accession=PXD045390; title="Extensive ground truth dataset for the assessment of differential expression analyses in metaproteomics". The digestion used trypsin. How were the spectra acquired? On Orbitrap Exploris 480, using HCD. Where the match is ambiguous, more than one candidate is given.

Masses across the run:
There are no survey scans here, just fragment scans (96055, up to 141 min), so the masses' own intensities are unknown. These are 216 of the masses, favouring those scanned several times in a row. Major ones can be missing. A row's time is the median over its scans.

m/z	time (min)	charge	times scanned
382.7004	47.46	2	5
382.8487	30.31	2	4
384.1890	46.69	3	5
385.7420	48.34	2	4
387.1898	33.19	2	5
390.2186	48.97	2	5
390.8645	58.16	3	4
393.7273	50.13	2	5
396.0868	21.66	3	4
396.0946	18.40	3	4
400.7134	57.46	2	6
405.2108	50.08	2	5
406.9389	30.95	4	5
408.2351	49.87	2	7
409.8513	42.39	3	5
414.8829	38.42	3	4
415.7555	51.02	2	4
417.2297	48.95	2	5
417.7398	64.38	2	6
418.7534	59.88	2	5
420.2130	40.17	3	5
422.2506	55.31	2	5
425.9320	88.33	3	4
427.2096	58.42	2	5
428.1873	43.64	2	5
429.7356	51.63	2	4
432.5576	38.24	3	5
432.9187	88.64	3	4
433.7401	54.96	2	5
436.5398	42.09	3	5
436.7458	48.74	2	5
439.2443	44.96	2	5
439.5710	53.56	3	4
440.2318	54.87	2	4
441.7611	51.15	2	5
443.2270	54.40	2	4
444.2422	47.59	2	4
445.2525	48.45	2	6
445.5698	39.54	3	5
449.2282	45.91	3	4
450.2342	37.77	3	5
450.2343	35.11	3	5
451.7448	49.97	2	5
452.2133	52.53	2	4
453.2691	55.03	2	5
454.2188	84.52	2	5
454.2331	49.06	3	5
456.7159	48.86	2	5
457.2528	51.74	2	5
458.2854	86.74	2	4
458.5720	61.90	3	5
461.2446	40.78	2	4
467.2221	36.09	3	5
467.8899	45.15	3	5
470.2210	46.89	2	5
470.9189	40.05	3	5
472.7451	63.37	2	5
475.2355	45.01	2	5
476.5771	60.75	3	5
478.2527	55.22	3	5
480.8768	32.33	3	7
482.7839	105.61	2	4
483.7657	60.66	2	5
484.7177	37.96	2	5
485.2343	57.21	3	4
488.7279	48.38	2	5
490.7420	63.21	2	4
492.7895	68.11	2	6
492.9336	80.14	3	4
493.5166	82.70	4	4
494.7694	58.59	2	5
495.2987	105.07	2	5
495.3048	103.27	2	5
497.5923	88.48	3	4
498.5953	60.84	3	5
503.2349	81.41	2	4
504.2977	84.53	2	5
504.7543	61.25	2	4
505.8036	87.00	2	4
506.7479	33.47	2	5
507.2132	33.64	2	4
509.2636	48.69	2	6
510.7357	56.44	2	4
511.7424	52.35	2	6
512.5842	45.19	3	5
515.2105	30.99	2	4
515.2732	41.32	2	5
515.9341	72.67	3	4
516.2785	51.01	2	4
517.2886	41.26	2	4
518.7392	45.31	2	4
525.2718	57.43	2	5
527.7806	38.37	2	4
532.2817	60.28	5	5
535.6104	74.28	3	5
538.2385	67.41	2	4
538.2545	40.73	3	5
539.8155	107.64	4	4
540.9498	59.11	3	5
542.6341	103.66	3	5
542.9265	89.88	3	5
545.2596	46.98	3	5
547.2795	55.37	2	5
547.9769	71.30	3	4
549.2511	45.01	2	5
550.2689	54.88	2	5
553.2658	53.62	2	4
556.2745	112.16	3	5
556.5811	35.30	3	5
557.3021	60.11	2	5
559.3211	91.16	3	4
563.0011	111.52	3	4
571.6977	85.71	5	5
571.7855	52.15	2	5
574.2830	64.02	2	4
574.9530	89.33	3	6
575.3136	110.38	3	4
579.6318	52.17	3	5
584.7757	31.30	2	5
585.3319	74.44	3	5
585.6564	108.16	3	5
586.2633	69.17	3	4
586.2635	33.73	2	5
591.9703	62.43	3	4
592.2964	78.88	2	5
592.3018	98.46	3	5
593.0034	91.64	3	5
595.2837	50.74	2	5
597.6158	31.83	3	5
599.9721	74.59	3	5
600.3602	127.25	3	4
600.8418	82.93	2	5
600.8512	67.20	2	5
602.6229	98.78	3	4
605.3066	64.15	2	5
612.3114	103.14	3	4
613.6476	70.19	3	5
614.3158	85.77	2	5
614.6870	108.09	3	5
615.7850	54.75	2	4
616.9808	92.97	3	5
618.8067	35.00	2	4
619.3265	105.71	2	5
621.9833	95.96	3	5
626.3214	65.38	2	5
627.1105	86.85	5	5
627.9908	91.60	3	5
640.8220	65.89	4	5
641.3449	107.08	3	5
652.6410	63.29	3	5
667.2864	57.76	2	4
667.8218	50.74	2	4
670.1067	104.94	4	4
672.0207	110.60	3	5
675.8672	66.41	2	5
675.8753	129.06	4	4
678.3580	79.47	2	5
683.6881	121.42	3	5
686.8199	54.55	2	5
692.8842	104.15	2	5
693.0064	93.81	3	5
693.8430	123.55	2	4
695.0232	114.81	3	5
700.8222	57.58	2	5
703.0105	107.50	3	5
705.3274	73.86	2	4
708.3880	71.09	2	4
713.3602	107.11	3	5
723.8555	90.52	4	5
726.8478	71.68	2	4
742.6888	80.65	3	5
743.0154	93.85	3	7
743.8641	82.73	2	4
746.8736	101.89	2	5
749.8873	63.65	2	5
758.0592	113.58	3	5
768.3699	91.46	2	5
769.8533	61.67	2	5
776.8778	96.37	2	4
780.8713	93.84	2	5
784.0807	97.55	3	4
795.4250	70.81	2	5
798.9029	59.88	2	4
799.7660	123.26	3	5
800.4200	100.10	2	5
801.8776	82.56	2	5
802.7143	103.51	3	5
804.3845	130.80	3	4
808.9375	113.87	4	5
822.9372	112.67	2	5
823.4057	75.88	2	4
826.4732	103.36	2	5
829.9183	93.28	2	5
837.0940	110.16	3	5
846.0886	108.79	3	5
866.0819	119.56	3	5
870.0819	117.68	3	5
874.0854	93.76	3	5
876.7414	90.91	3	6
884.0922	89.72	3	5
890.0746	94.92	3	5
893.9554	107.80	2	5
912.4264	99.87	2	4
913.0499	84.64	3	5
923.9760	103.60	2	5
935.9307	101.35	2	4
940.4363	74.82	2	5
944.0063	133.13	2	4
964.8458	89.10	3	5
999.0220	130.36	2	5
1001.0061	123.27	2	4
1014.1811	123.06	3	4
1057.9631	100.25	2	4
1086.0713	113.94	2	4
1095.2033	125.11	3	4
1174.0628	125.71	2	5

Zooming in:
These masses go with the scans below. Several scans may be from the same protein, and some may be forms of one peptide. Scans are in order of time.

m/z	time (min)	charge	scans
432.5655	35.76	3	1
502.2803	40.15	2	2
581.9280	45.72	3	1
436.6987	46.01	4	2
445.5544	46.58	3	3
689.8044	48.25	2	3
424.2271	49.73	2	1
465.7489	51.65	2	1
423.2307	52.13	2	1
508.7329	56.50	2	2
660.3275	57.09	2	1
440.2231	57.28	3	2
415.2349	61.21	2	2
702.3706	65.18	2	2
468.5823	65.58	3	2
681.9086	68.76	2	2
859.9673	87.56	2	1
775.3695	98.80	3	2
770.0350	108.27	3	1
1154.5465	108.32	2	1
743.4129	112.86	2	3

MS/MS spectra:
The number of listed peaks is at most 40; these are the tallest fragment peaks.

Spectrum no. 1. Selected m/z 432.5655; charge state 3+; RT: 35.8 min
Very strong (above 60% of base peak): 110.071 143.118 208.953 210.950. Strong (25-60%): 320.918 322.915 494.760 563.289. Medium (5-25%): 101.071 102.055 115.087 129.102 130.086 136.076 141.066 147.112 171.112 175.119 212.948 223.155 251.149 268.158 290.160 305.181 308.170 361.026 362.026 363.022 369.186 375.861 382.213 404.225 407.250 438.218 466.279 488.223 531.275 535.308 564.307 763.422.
Peptide: GIHIAERDTQR, probable, 90%
Ion assignments:
- imm(Q), 101.071
- imm(E), 102.055
- imm(H), 110.071
- a2, 143.118
- b2, 171.112
- y1, 175.119
- int. IH-CO, 223.155
- int. IH, 251.149
- b3-H2O, 290.160
- b3, 308.170
- y9 3+, 375.861
- y3, 404.225
- y7 2+, 438.218
- y8 2+, 494.760
- y9 2+, 563.289

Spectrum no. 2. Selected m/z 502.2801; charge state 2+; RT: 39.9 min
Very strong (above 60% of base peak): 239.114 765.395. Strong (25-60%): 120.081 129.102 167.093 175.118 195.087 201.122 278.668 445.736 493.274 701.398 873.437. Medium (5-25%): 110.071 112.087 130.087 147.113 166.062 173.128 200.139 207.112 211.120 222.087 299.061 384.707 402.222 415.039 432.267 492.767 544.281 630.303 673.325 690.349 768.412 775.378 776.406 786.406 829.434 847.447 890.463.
Peptide: LSLEETRR, confident, 98%
Ion assignments:
- imm(R-NH3), 112.087
- a2, 173.128
- y1, 175.118
- b2, 201.122
- y6 2+, 402.222
- y3, 432.267
- y7 2+, 445.736
- precursor-H2O 2+, 493.274
- y4-NH3, 544.281
- y5-NH3, 673.325
- y5, 690.349
- y6-NH3, 786.406
- b7, 829.434
- y7-NH3, 873.437
- y7, 890.463

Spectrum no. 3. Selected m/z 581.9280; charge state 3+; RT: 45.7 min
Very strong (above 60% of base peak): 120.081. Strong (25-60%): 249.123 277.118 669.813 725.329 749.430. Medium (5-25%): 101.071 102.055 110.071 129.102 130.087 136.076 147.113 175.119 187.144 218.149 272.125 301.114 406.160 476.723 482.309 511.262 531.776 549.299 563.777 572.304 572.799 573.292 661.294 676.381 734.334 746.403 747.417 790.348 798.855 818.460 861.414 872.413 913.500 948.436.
Peptide: FEEPDQHDREGWAK, confident, 99%
Ion assignments:
- imm(Q), 101.071
- imm(E), 102.055
- imm(H), 110.071
- imm(F), 120.081
- y1-H2O, 129.102
- y1-NH3, 130.087
- y1, 147.113
- y2, 218.149
- a2, 249.123
- b2, 277.118
- b3, 406.160
- y9 2+, 563.777
- y11-NH3 2+, 661.294
- y11 2+, 669.813
- y12-H2O 2+, 725.329
- y12 2+, 734.334
- y13-NH3 2+, 790.348
- y13 2+, 798.855
- y7, 861.414

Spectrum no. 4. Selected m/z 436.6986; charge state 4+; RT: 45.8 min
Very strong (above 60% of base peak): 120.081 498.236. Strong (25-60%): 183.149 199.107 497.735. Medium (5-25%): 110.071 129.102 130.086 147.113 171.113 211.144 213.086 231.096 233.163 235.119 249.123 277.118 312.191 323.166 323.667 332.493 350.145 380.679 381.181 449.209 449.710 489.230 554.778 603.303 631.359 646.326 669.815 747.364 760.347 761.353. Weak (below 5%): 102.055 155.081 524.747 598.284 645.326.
The same neutral mass as scan 3, at another charge and at about the same time. Recurring here: scan 3's b2, y1 and y11 2+.
Peptide: FEEPDQHDREGWAK, possible, 60%
Ion assignments:
- imm(E), 102.055
- imm(H), 110.071
- imm(F), 120.081
- y1-H2O, 129.102
- y1-NH3, 130.086
- y1, 147.113
- a2, 249.123
- b2, 277.118
- y9-H2O 2+, 554.778
- y11 2+, 669.815

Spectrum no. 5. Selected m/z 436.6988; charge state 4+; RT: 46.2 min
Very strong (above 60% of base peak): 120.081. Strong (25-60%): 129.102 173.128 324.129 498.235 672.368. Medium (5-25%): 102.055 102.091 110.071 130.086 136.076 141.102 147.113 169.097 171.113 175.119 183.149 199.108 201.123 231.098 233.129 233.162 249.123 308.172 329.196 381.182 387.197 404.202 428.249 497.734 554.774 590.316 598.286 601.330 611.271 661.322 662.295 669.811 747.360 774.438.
Peptide: FEEPDQHDREGWAK, possible, 60%
Ion assignments:
- imm(E), 102.055
- imm(H), 110.071
- imm(F), 120.081
- y1-H2O, 129.102
- y1-NH3, 130.086
- y1, 147.113
- y2-NH3, 201.123
- a2, 249.123
- y3-NH3, 387.197
- y9-H2O 2+, 554.774
- y11 2+, 669.811

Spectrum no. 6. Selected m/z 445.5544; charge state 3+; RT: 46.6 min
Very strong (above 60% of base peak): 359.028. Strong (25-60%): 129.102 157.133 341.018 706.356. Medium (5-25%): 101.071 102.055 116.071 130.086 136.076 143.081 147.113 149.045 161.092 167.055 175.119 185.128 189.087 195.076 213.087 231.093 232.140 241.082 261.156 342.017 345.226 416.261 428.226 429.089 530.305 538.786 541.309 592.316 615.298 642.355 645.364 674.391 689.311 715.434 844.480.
Peptide: EEPSDM[Oxidation]EILKK, possible, 60%
Ion assignments:
- a1, 102.055
- y1-H2O, 129.102
- y1-NH3, 130.086
- y1, 147.113
- a2, 231.093
- b2-H2O, 241.082
- y9 2+, 538.786
Looks chimeric with: STGDKEALNAIGR, 3+, precursor 444.57. Ions: y1 175.119, b2 189.087, y2 232.140, y3 345.226, y4 416.261, y5 530.305, b7 689.311

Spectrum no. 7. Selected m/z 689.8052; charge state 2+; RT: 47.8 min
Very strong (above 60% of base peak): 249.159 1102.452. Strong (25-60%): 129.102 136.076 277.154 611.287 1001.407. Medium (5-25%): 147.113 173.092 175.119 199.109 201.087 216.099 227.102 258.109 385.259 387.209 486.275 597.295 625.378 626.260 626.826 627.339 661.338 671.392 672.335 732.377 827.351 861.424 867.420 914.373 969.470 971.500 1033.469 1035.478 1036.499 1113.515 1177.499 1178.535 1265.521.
Peptide: IYTSSDDYTGEK, confident, 99%
Ion assignments:
- y1-H2O, 129.102
- imm(Y), 136.076
- y1, 147.113
- a2, 249.159
- b2, 277.154
- y5, 597.295
- y7, 827.351
- y8, 914.373
- y9, 1001.407
- y10, 1102.452
- y11, 1265.521

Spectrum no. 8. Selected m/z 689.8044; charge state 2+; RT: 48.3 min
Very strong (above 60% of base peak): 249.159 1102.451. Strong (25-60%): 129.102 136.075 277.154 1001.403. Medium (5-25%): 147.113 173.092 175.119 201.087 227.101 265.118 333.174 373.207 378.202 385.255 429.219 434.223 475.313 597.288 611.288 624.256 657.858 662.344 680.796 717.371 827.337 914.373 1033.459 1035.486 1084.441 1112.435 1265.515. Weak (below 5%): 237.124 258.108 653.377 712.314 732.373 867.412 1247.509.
Same precursor as scan 7 and at about the same time. Shared peaks include scan 7's b2, y1, y5, y7, y8, y9, y10 and y11.
Peptide: IYTSSDDYTGEK, confident, 99%
Ion assignments:
- y1-H2O, 129.102
- imm(Y), 136.075
- y1, 147.113
- int. YT-CO, 237.124
- a2, 249.159
- int. YT, 265.118
- b2, 277.154
- y3, 333.174
- b3, 378.202
- y4, 434.223
- y5, 597.288
- y11-H2O 2+, 624.256
- precursor-H2O 2+, 680.796
- y6, 712.314
- y7, 827.337
- y8, 914.373
- y9, 1001.403
- y10-H2O, 1084.441
- y10, 1102.451
- y11-H2O, 1247.509
- y11, 1265.515

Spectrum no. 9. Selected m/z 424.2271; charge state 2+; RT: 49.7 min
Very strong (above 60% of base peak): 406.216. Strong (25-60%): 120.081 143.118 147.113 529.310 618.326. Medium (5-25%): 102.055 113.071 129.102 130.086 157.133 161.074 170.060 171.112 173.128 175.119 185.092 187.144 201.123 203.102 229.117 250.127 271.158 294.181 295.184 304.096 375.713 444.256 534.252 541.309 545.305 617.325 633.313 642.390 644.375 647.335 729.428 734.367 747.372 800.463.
Relative to scan 2, this peptide measures about 156.11 Da lighter. Shared peaks include scan 2's b2 and y1. Shifted by that mass: that scan's y5 to 534.252 (y4 here), y7 to 734.367 (y6 here).
Peptide: LSLEETR, likely, 80%
Ion assignments:
- imm(E), 102.055
- a2, 173.128
- y1, 175.119
- b2, 201.123
- y4, 534.252
- y5, 647.335
- y6, 734.367
Looks chimeric with: AVGMDASLPERK, 3+, precursor 425.22. Ions: y1 147.113, b2 171.112, y4 529.310, y5 642.390, y6 729.428, y7 800.463

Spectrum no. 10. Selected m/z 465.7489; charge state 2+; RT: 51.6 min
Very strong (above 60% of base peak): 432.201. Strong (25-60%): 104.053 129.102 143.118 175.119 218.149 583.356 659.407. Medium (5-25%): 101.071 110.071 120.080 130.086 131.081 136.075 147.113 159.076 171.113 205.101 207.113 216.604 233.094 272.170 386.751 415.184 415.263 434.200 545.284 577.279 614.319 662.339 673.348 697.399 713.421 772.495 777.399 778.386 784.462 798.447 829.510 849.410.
Peptide: MTNPTLPR at M+1, confident, 98%
Ion assignments:
- imm(M), 104.053
- y1, 175.119
- a2, 205.101
- b2, 233.094
- y2, 272.170
- y5, 583.356
- y6, 697.399
- y7, 798.447

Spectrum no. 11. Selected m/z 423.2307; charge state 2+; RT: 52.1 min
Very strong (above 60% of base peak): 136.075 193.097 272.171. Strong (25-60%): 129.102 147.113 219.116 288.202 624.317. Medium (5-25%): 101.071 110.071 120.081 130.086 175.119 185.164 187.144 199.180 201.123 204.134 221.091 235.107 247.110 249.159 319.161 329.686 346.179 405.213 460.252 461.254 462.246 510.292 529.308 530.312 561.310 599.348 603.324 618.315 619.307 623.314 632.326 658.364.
Peptide: M[Oxidation]VVIDPR, confident, 99%
Ion assignments:
- y1, 175.119
- a2, 219.116
- b2, 247.110
- y2, 272.171
- b3, 346.179
- b5-CH4SO, 510.292
- y5, 599.348

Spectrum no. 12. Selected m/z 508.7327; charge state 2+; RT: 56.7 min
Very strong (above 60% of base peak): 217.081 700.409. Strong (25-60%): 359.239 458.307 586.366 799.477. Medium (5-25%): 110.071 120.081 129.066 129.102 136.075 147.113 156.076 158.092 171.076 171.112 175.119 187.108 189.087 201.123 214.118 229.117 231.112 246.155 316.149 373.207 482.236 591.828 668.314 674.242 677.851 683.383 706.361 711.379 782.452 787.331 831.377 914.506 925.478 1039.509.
Peptide: NAYWYGSR, probable, 90%
Ion assignments:
- imm(Y), 136.075
- a2, 158.092
- y1, 175.119
- y4, 482.236
- y5, 668.314
- y6, 831.377
Looks chimeric with: TDVNQVLAR, 2+, precursor 508.28. Ions: b2 217.081, y2 246.155, b3 316.149, y3 359.239, y4 458.307, y5 586.366, y6 700.409, y7 799.477, y8 914.506

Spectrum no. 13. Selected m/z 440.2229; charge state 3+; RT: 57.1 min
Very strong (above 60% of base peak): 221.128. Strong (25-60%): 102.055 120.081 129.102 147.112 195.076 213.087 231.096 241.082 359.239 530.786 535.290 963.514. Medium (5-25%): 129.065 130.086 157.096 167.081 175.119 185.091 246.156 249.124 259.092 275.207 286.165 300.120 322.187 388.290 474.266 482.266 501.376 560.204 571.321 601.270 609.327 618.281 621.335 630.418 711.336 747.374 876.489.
Peptide: EEPSDMEILKK, confident, 99%
Ion assignments:
- a1, 102.055
- y1-H2O, 129.102
- y1-NH3, 130.086
- y1, 147.112
- a2, 231.096
- b2-H2O, 241.082
- b2, 259.092
- y2, 275.207
- int. PSD, 300.120
- y3, 388.290
- y8 2+, 482.266
- y4, 501.376
- y9 2+, 530.786
- int. PSDME, 560.204
- y5, 630.418
- y7, 876.489
- y8, 963.514
Looks chimeric with: TFLRDNPDLAR, 3+, precursor 439.90. Ions: y1 175.119, y2 246.156, b2 249.124, y3 359.239, y4 474.266, y5 571.321, b6 747.374

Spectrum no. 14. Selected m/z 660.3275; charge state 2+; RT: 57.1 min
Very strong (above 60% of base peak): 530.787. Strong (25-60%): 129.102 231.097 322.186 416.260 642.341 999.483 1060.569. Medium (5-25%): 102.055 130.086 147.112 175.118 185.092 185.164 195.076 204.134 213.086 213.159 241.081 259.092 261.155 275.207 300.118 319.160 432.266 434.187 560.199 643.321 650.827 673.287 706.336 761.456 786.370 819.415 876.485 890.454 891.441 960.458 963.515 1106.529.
Peptide: EEPSDMEILKK at M+1, probable, 90%
Ion assignments:
- a1, 102.055
- y1-H2O, 129.102
- y1-NH3, 130.086
- y1, 147.112
- int. PS, 185.092
- a2, 231.097
- b2-H2O, 241.081
- b2, 259.092
- y2, 275.207
- int. PSD, 300.118
- y9 2+, 530.787
- int. PSDME, 560.199
- precursor-H2O 2+, 650.827
- int. PSDMEI, 673.287
- y6, 761.456
- y7, 876.485
- y8, 963.515
- y9, 1060.569

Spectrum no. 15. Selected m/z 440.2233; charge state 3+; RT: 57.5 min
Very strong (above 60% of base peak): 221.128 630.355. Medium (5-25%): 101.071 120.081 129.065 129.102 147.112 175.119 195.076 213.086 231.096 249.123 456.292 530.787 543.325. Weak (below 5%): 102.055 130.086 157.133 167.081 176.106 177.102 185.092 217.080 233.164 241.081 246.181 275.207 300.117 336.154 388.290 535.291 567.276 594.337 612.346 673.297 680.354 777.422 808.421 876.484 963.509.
Same precursor as scan 13 and at about the same time. Shared peaks include that scan's y1, y2, y3, y7, y8 and y9 2+.
Peptide: EEPSDMEILKK, probable, 90%
Ion assignments:
- a1, 102.055
- y1-H2O, 129.102
- y1-NH3, 130.086
- y1, 147.112
- a2, 231.096
- b2-H2O, 241.081
- y2, 275.207
- y3, 388.290
- y9 2+, 530.787
- y7, 876.484
- y8, 963.509
Looks chimeric with: TFSSPLAR, 2+, precursor 439.74. Ions: y1 175.119, b2 249.123, b3 336.154, y4 456.292, y5 543.325, y6 630.355, y7 777.422

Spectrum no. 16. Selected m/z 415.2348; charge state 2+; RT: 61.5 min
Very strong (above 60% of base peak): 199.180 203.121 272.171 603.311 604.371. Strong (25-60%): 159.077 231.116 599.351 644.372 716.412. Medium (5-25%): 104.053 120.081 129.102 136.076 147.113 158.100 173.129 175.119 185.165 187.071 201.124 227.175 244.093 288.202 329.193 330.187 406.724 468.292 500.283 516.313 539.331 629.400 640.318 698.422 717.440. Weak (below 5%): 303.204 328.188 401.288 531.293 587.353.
Compared with scan 11, this peptide measures about 15.99 Da lighter. The peaks in common include that scan's y1, y2 and y5. Moved by the same mass: that scan's b2 to 231.116, b3 to 330.187.
Peptide: MVVIDPR, confident, 99%
Ion assignments:
- imm(M), 104.053
- y1, 175.119
- a2, 203.121
- b2, 231.116
- y2, 272.171
- int. VID, 328.188
- b3, 330.187
- precursor-NH3 2+, 406.724
- y4, 500.283
- y5, 599.351
- y6, 698.422

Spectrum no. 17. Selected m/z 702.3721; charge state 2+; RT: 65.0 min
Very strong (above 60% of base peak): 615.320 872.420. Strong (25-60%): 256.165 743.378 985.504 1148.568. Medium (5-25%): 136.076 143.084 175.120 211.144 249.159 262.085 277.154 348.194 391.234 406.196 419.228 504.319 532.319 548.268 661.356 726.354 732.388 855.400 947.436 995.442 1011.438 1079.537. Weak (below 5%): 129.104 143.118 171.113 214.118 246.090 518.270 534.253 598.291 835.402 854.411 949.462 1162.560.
Peptide: AAIYLEQPGANTR, probable, 90%
Ion assignments:
- imm(Y), 136.076
- b2, 143.084
- y1, 175.120
- int. IY-CO, 249.159
- b3, 256.165
- int. IY, 277.154
- a4, 391.234
- int. YLE, 406.196
- b4, 419.228
- y5, 518.270
- int. YLEQ, 534.253
- y6-NH3, 598.291
- y6, 615.320
- b6, 661.356
- y7-NH3, 726.354
- y7, 743.378
- y8-H2O, 854.411
- y8-NH3, 855.400
- y8, 872.420
- y9, 985.504
- y10, 1148.568

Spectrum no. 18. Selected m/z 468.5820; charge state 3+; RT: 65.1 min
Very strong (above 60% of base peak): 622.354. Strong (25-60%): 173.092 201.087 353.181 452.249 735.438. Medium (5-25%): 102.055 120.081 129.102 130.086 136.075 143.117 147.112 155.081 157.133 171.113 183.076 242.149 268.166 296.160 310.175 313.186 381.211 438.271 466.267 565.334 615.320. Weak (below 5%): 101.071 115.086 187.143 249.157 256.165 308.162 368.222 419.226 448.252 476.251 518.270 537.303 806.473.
The same neutral mass as scan 17, at another charge and at about the same time. Shared peaks include that scan's b3, b4, y5 and y6.
Peptide: AAIYLEQPGANTR, probable, 90%
Ion assignments:
- imm(Q), 101.071
- imm(E), 102.055
- a2, 115.086
- imm(Y), 136.075
- b3, 256.165
- y6 2+, 308.162
- b4, 419.226
- y5, 518.270
- y6, 615.320
Looks chimeric with: EALGLAAYK, 2+, precursor 468.26. Ions: y1 147.112, b2 201.087, y2 310.175, y3 381.211, y4 452.249, y5 565.334, y6 622.354, y7 735.438, y8 806.473

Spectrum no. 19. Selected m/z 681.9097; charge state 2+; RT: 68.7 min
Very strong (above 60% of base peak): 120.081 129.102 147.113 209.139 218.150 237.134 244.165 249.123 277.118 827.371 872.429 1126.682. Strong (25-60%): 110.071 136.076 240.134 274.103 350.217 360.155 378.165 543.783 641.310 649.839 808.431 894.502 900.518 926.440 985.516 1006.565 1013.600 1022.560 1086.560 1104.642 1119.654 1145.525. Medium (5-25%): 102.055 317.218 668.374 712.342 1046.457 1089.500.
Peptide: HVIIGSNSVVLPK, confident, 99%
Ion assignments:
- imm(H), 110.071
- y1-H2O, 129.102
- y1, 147.113
- a2, 209.139
- b2, 237.134
- y2, 244.165
- b3, 350.217
- b8, 808.431
- y9, 900.518
- b10, 1006.565
- y10, 1013.600
- b11, 1119.654
- y11, 1126.682
Looks chimeric with: SGEYVDAYTMAR, 2+, precursor 681.80. Ions: b3 274.103, y5 641.310, y6 712.342, y7 827.371, y8 926.440, y9 1089.500

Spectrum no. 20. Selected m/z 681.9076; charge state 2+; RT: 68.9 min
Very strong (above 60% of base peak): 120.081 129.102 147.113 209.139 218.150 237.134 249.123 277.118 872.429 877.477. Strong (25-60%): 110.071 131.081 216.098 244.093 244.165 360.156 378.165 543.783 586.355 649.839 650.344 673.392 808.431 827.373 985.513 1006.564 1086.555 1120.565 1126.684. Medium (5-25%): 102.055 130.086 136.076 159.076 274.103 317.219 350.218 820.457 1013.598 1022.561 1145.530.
The same precursor as scan 19 and at about the same time. Shared peaks include scan 19's b2, b3, b8, b10, y1, y2, y10 and y11.
Peptide: HVIIGSNSVVLPK, confident, 99%
Ion assignments:
- imm(H), 110.071
- y1-H2O, 129.102
- y1-NH3, 130.086
- y1, 147.113
- a2, 209.139
- b2, 237.134
- y2, 244.165
- b3, 350.218
- precursor-NH3 2+, 673.392
- b8, 808.431
- b10, 1006.564
- y10, 1013.598
- y11, 1126.684
Looks chimeric with: NEDQGFSPASLAK, 2+, precursor 682.33. Ions: y2 218.150, b2 244.093, y6 586.355, y8 820.457, y9 877.477, y11 1120.565

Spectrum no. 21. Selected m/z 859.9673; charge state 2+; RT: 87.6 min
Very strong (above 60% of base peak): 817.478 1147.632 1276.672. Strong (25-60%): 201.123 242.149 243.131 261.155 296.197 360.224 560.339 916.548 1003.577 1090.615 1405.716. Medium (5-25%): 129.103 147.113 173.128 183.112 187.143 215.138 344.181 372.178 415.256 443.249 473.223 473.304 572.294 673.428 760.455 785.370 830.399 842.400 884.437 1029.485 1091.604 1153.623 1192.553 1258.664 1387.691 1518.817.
Peptide: VTIEEGSSVGSLSLVNK, confident, 99%
Ion assignments:
- y1-H2O, 129.103
- y1, 147.113
- a2, 173.128
- b2-H2O, 183.112
- int. TI-CO, 187.143
- b2, 201.123
- int. TI, 215.138
- y2, 261.155
- b3-H2O, 296.197
- int. TIE, 344.181
- y3, 360.224
- int. IEE, 372.178
- a4, 415.256
- b4, 443.249
- int. TIEE, 473.223
- y4, 473.304
- y5, 560.339
- b5, 572.294
- y6, 673.428
- y7, 760.455
- b8-H2O, 785.370
- y8, 817.478
- b9-H2O, 884.437
- y9, 916.548
- y10, 1003.577
- y11, 1090.615
- y12, 1147.632
- y13-H2O, 1258.664
- y13, 1276.672
- y14, 1405.716

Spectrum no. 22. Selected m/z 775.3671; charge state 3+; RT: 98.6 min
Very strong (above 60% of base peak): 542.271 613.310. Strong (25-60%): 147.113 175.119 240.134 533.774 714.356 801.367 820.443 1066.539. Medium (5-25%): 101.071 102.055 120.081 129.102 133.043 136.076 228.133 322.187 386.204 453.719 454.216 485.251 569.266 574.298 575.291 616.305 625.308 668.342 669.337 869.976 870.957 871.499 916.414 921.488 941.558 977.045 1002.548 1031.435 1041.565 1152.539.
Peptide: NPGGATAVSTC[Carbamidomethyl]GANPGM[Oxidation]VSWFVK, possible, 60%
Ion assignments:
- imm(F), 120.081
- y1-H2O, 129.102
- imm(C(cam)), 133.043
- y1, 147.113
- y8 2+, 485.251
- y9 2+, 533.774
- b7, 569.266
- b8, 668.342
- y9-CH4SO, 1002.548
- y9, 1066.539

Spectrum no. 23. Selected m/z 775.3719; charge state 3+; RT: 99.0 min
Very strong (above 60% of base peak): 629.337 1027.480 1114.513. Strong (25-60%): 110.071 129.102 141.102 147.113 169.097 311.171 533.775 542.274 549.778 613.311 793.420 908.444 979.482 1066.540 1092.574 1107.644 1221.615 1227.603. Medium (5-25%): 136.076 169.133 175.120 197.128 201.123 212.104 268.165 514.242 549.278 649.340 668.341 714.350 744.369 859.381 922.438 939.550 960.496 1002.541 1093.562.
Peptide: NPGGATAVSTC[Carbamidomethyl]GANPGM[Oxidation]VSWFVK, possible, 60%
Ion assignments:
- y1-H2O, 129.102
- y1, 147.113
- y3 2+, 197.128
- b2, 212.104
- y9 2+, 533.775
- y5-NH3, 649.340
- b8, 668.341
- y9-CH4SO, 1002.541
- y9, 1066.540
Looks chimeric with: APVNVNFFAHLSPADDPSAQAR, 3+, precursor 775.39. Ions: b2 169.097, y1 175.120, b3 268.165, y6 629.337, y7 744.369, b9 960.496, y10 1027.480, y11 1114.513, y12 1227.603

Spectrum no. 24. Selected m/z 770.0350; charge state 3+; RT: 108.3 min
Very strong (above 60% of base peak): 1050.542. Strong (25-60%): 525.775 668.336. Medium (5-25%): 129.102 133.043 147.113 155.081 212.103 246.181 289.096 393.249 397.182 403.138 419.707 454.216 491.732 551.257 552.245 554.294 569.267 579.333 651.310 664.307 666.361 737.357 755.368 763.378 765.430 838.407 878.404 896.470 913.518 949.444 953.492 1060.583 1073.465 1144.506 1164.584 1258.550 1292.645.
Peptide: NPGGATAVSTC[Carbamidomethyl]GANPGMVSWFVK, confident, 98%
Ion assignments:
- y1-H2O, 129.102
- imm(C(cam)), 133.043
- y1, 147.113
- int. PG, 155.081
- b2, 212.103
- y2, 246.181
- int. C[Carbamidomethyl]GA, 289.096
- y3, 393.249
- b5, 397.182
- int. C[Carbamidomethyl]GAN, 403.138
- y9 2+, 525.775
- b7-H2O, 551.257
- b7-NH3, 552.245
- b7, 569.267
- y4, 579.333
- b8-NH3, 651.310
- y5, 666.361
- b8, 668.336
- b9-H2O, 737.357
- b9, 755.368
- y6, 765.430
- b10-H2O, 838.407
- y7, 896.470
- y8, 953.492
- y9, 1050.542
- b12, 1073.465
- b13, 1144.506
- y10, 1164.584
- b14, 1258.550
- y12, 1292.645
Looks chimeric with: GVSIATPVFDGANEADVNDM[Oxidation]LR, 3+, precursor 769.70. Ions: y5 664.307, y6 763.378, y7 878.404, y8 949.444

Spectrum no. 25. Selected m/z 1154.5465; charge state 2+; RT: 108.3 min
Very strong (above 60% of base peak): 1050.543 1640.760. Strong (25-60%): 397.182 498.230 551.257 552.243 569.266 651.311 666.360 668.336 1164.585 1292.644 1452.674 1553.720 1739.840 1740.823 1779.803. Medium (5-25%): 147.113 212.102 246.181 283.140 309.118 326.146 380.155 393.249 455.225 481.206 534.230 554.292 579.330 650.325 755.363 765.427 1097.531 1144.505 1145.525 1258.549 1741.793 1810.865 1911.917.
Same neutral mass as scan 24, at another charge and at about the same time. Shared peaks include scan 24's y2, y3, y4, y5, y6, y9, y10 and y12.
Peptide: NPGGATAVSTC[Carbamidomethyl]GANPGMVSWFVK, confident, 99%
Ion assignments:
- y1, 147.113
- b2, 212.102
- y2, 246.181
- int. ANP, 283.140
- b4-NH3, 309.118
- b4, 326.146
- b5-NH3, 380.155
- y3, 393.249
- b5, 397.182
- int. PGGATA, 455.225
- b6-NH3, 481.206
- b6, 498.230
- b7-H2O, 551.257
- b7-NH3, 552.243
- b7, 569.266
- y4, 579.330
- b8-H2O, 650.325
- b8-NH3, 651.311
- y5, 666.360
- b8, 668.336
- b9, 755.363
- y6, 765.427
- y9, 1050.543
- y22 2+, 1097.531
- b13, 1144.505
- y10, 1164.585
- b14, 1258.549
- y12, 1292.644
- y13, 1452.674
- y14, 1553.720
- y15, 1640.760
- y17, 1810.865
- y18, 1911.917

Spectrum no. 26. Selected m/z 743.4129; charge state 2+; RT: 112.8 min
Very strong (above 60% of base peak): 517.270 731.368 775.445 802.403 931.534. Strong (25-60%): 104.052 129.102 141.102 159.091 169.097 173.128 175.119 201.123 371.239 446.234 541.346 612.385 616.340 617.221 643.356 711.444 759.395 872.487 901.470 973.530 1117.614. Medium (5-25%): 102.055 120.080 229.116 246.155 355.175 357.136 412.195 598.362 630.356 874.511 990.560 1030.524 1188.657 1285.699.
Peptide: SLPAWGVYAGIPVR, confident, 99%
Ion assignments:
- imm(W), 159.091
- a2, 173.128
- y1, 175.119
- b2, 201.123
- int. PAW, 355.175
- y3, 371.239
- int. PAWG, 412.195
- y5, 541.346
- y6, 612.385
- y12 2+, 643.356
- y7, 775.445
- y8, 874.511
- y9, 931.534
- y10, 1117.614
- y11, 1188.657
- y12, 1285.699

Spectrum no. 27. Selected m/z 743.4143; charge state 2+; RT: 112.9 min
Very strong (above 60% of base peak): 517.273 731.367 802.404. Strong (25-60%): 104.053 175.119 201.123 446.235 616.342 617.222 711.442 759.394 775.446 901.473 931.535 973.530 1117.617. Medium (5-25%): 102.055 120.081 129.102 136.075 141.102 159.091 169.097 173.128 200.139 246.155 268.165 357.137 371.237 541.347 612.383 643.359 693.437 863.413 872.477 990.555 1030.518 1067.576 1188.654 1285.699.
The same precursor as scan 26 and at about the same time. Shared peaks include scan 26's y5, y6, y7, y9, y10, y11, y12 and y12 2+.
Peptide: SLPAWGVYAGIPVR, confident, 99%
Ion assignments:
- imm(Y), 136.075
- imm(W), 159.091
- a2, 173.128
- y1, 175.119
- b2, 201.123
- int. GIP, 268.165
- y3, 371.237
- y5, 541.347
- y6, 612.383
- y12 2+, 643.359
- y7, 775.446
- y9, 931.535
- y10, 1117.617
- y11, 1188.654
- y12, 1285.699

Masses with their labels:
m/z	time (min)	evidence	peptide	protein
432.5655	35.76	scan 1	GIHIAERDTQR	hss
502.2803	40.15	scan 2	LSLEETRR	hss
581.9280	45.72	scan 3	FEEPDQHDREGWAK	hss
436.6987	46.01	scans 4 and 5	FEEPDQHDREGWAK (uncertain)	hss, if the peptide is right
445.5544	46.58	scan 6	EEPSDM[Oxidation]EILKK (uncertain)	hss, if the peptide is right
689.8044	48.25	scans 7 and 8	IYTSSDDYTGEK	Transferase hexapeptide repeat containing protein (A0A2K9ZAN1)
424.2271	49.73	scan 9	LSLEETR (uncertain)	hss, if the peptide is right
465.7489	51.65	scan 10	MTNPTLPR at M+1	Transferase hexapeptide repeat containing protein (A0A2K9ZAN1)
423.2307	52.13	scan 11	M[Oxidation]VVIDPR	hss
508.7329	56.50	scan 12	NAYWYGSR	hss
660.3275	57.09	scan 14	EEPSDMEILKK at M+1	hss
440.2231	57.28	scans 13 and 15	EEPSDMEILKK	hss
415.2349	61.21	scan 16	MVVIDPR	hss
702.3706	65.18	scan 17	AAIYLEQPGANTR	hss
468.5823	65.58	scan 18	AAIYLEQPGANTR	hss
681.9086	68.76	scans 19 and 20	HVIIGSNSVVLPK	Transferase hexapeptide repeat containing protein (A0A2K9ZAN1)
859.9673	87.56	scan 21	VTIEEGSSVGSLSLVNK	Transferase hexapeptide repeat containing protein (A0A2K9ZAN1)
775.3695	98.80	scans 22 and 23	NPGGATAVSTC[Carbamidomethyl]GANPGM[Oxidation]VSWFVK (uncertain)	hss, if the peptide is right
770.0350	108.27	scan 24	NPGGATAVSTC[Carbamidomethyl]GANPGMVSWFVK	hss
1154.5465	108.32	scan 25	NPGGATAVSTC[Carbamidomethyl]GANPGMVSWFVK	hss
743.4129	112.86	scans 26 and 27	SLPAWGVYAGIPVR	Transferase hexapeptide repeat containing protein (A0A2K9ZAN1)

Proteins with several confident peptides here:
- Scans 1, 2, 3, 11, 12, 13, 14, 15, 16, 17, 18, 24 and 25: 8 peptides of Homospermidine synthase (hss, Q1MBX1, Rhizobium johnstonii). These scans cover residues 43-60, 153-175, 189-202, 211-221, 272-284 and 380-395 of its 483 residues. Scans 4, 5, 6, 9, 22 and 23 may belong here too.
- Scans 7, 8, 10, 19, 20, 21, 26 and 27: 5 peptides of Transferase hexapeptide repeat containing protein (CUJ84_Chr005026, A0A2K9ZAN1, Rhizobium leguminosarum). These scans cover residues 94-113 and 128-171 of its 192 residues.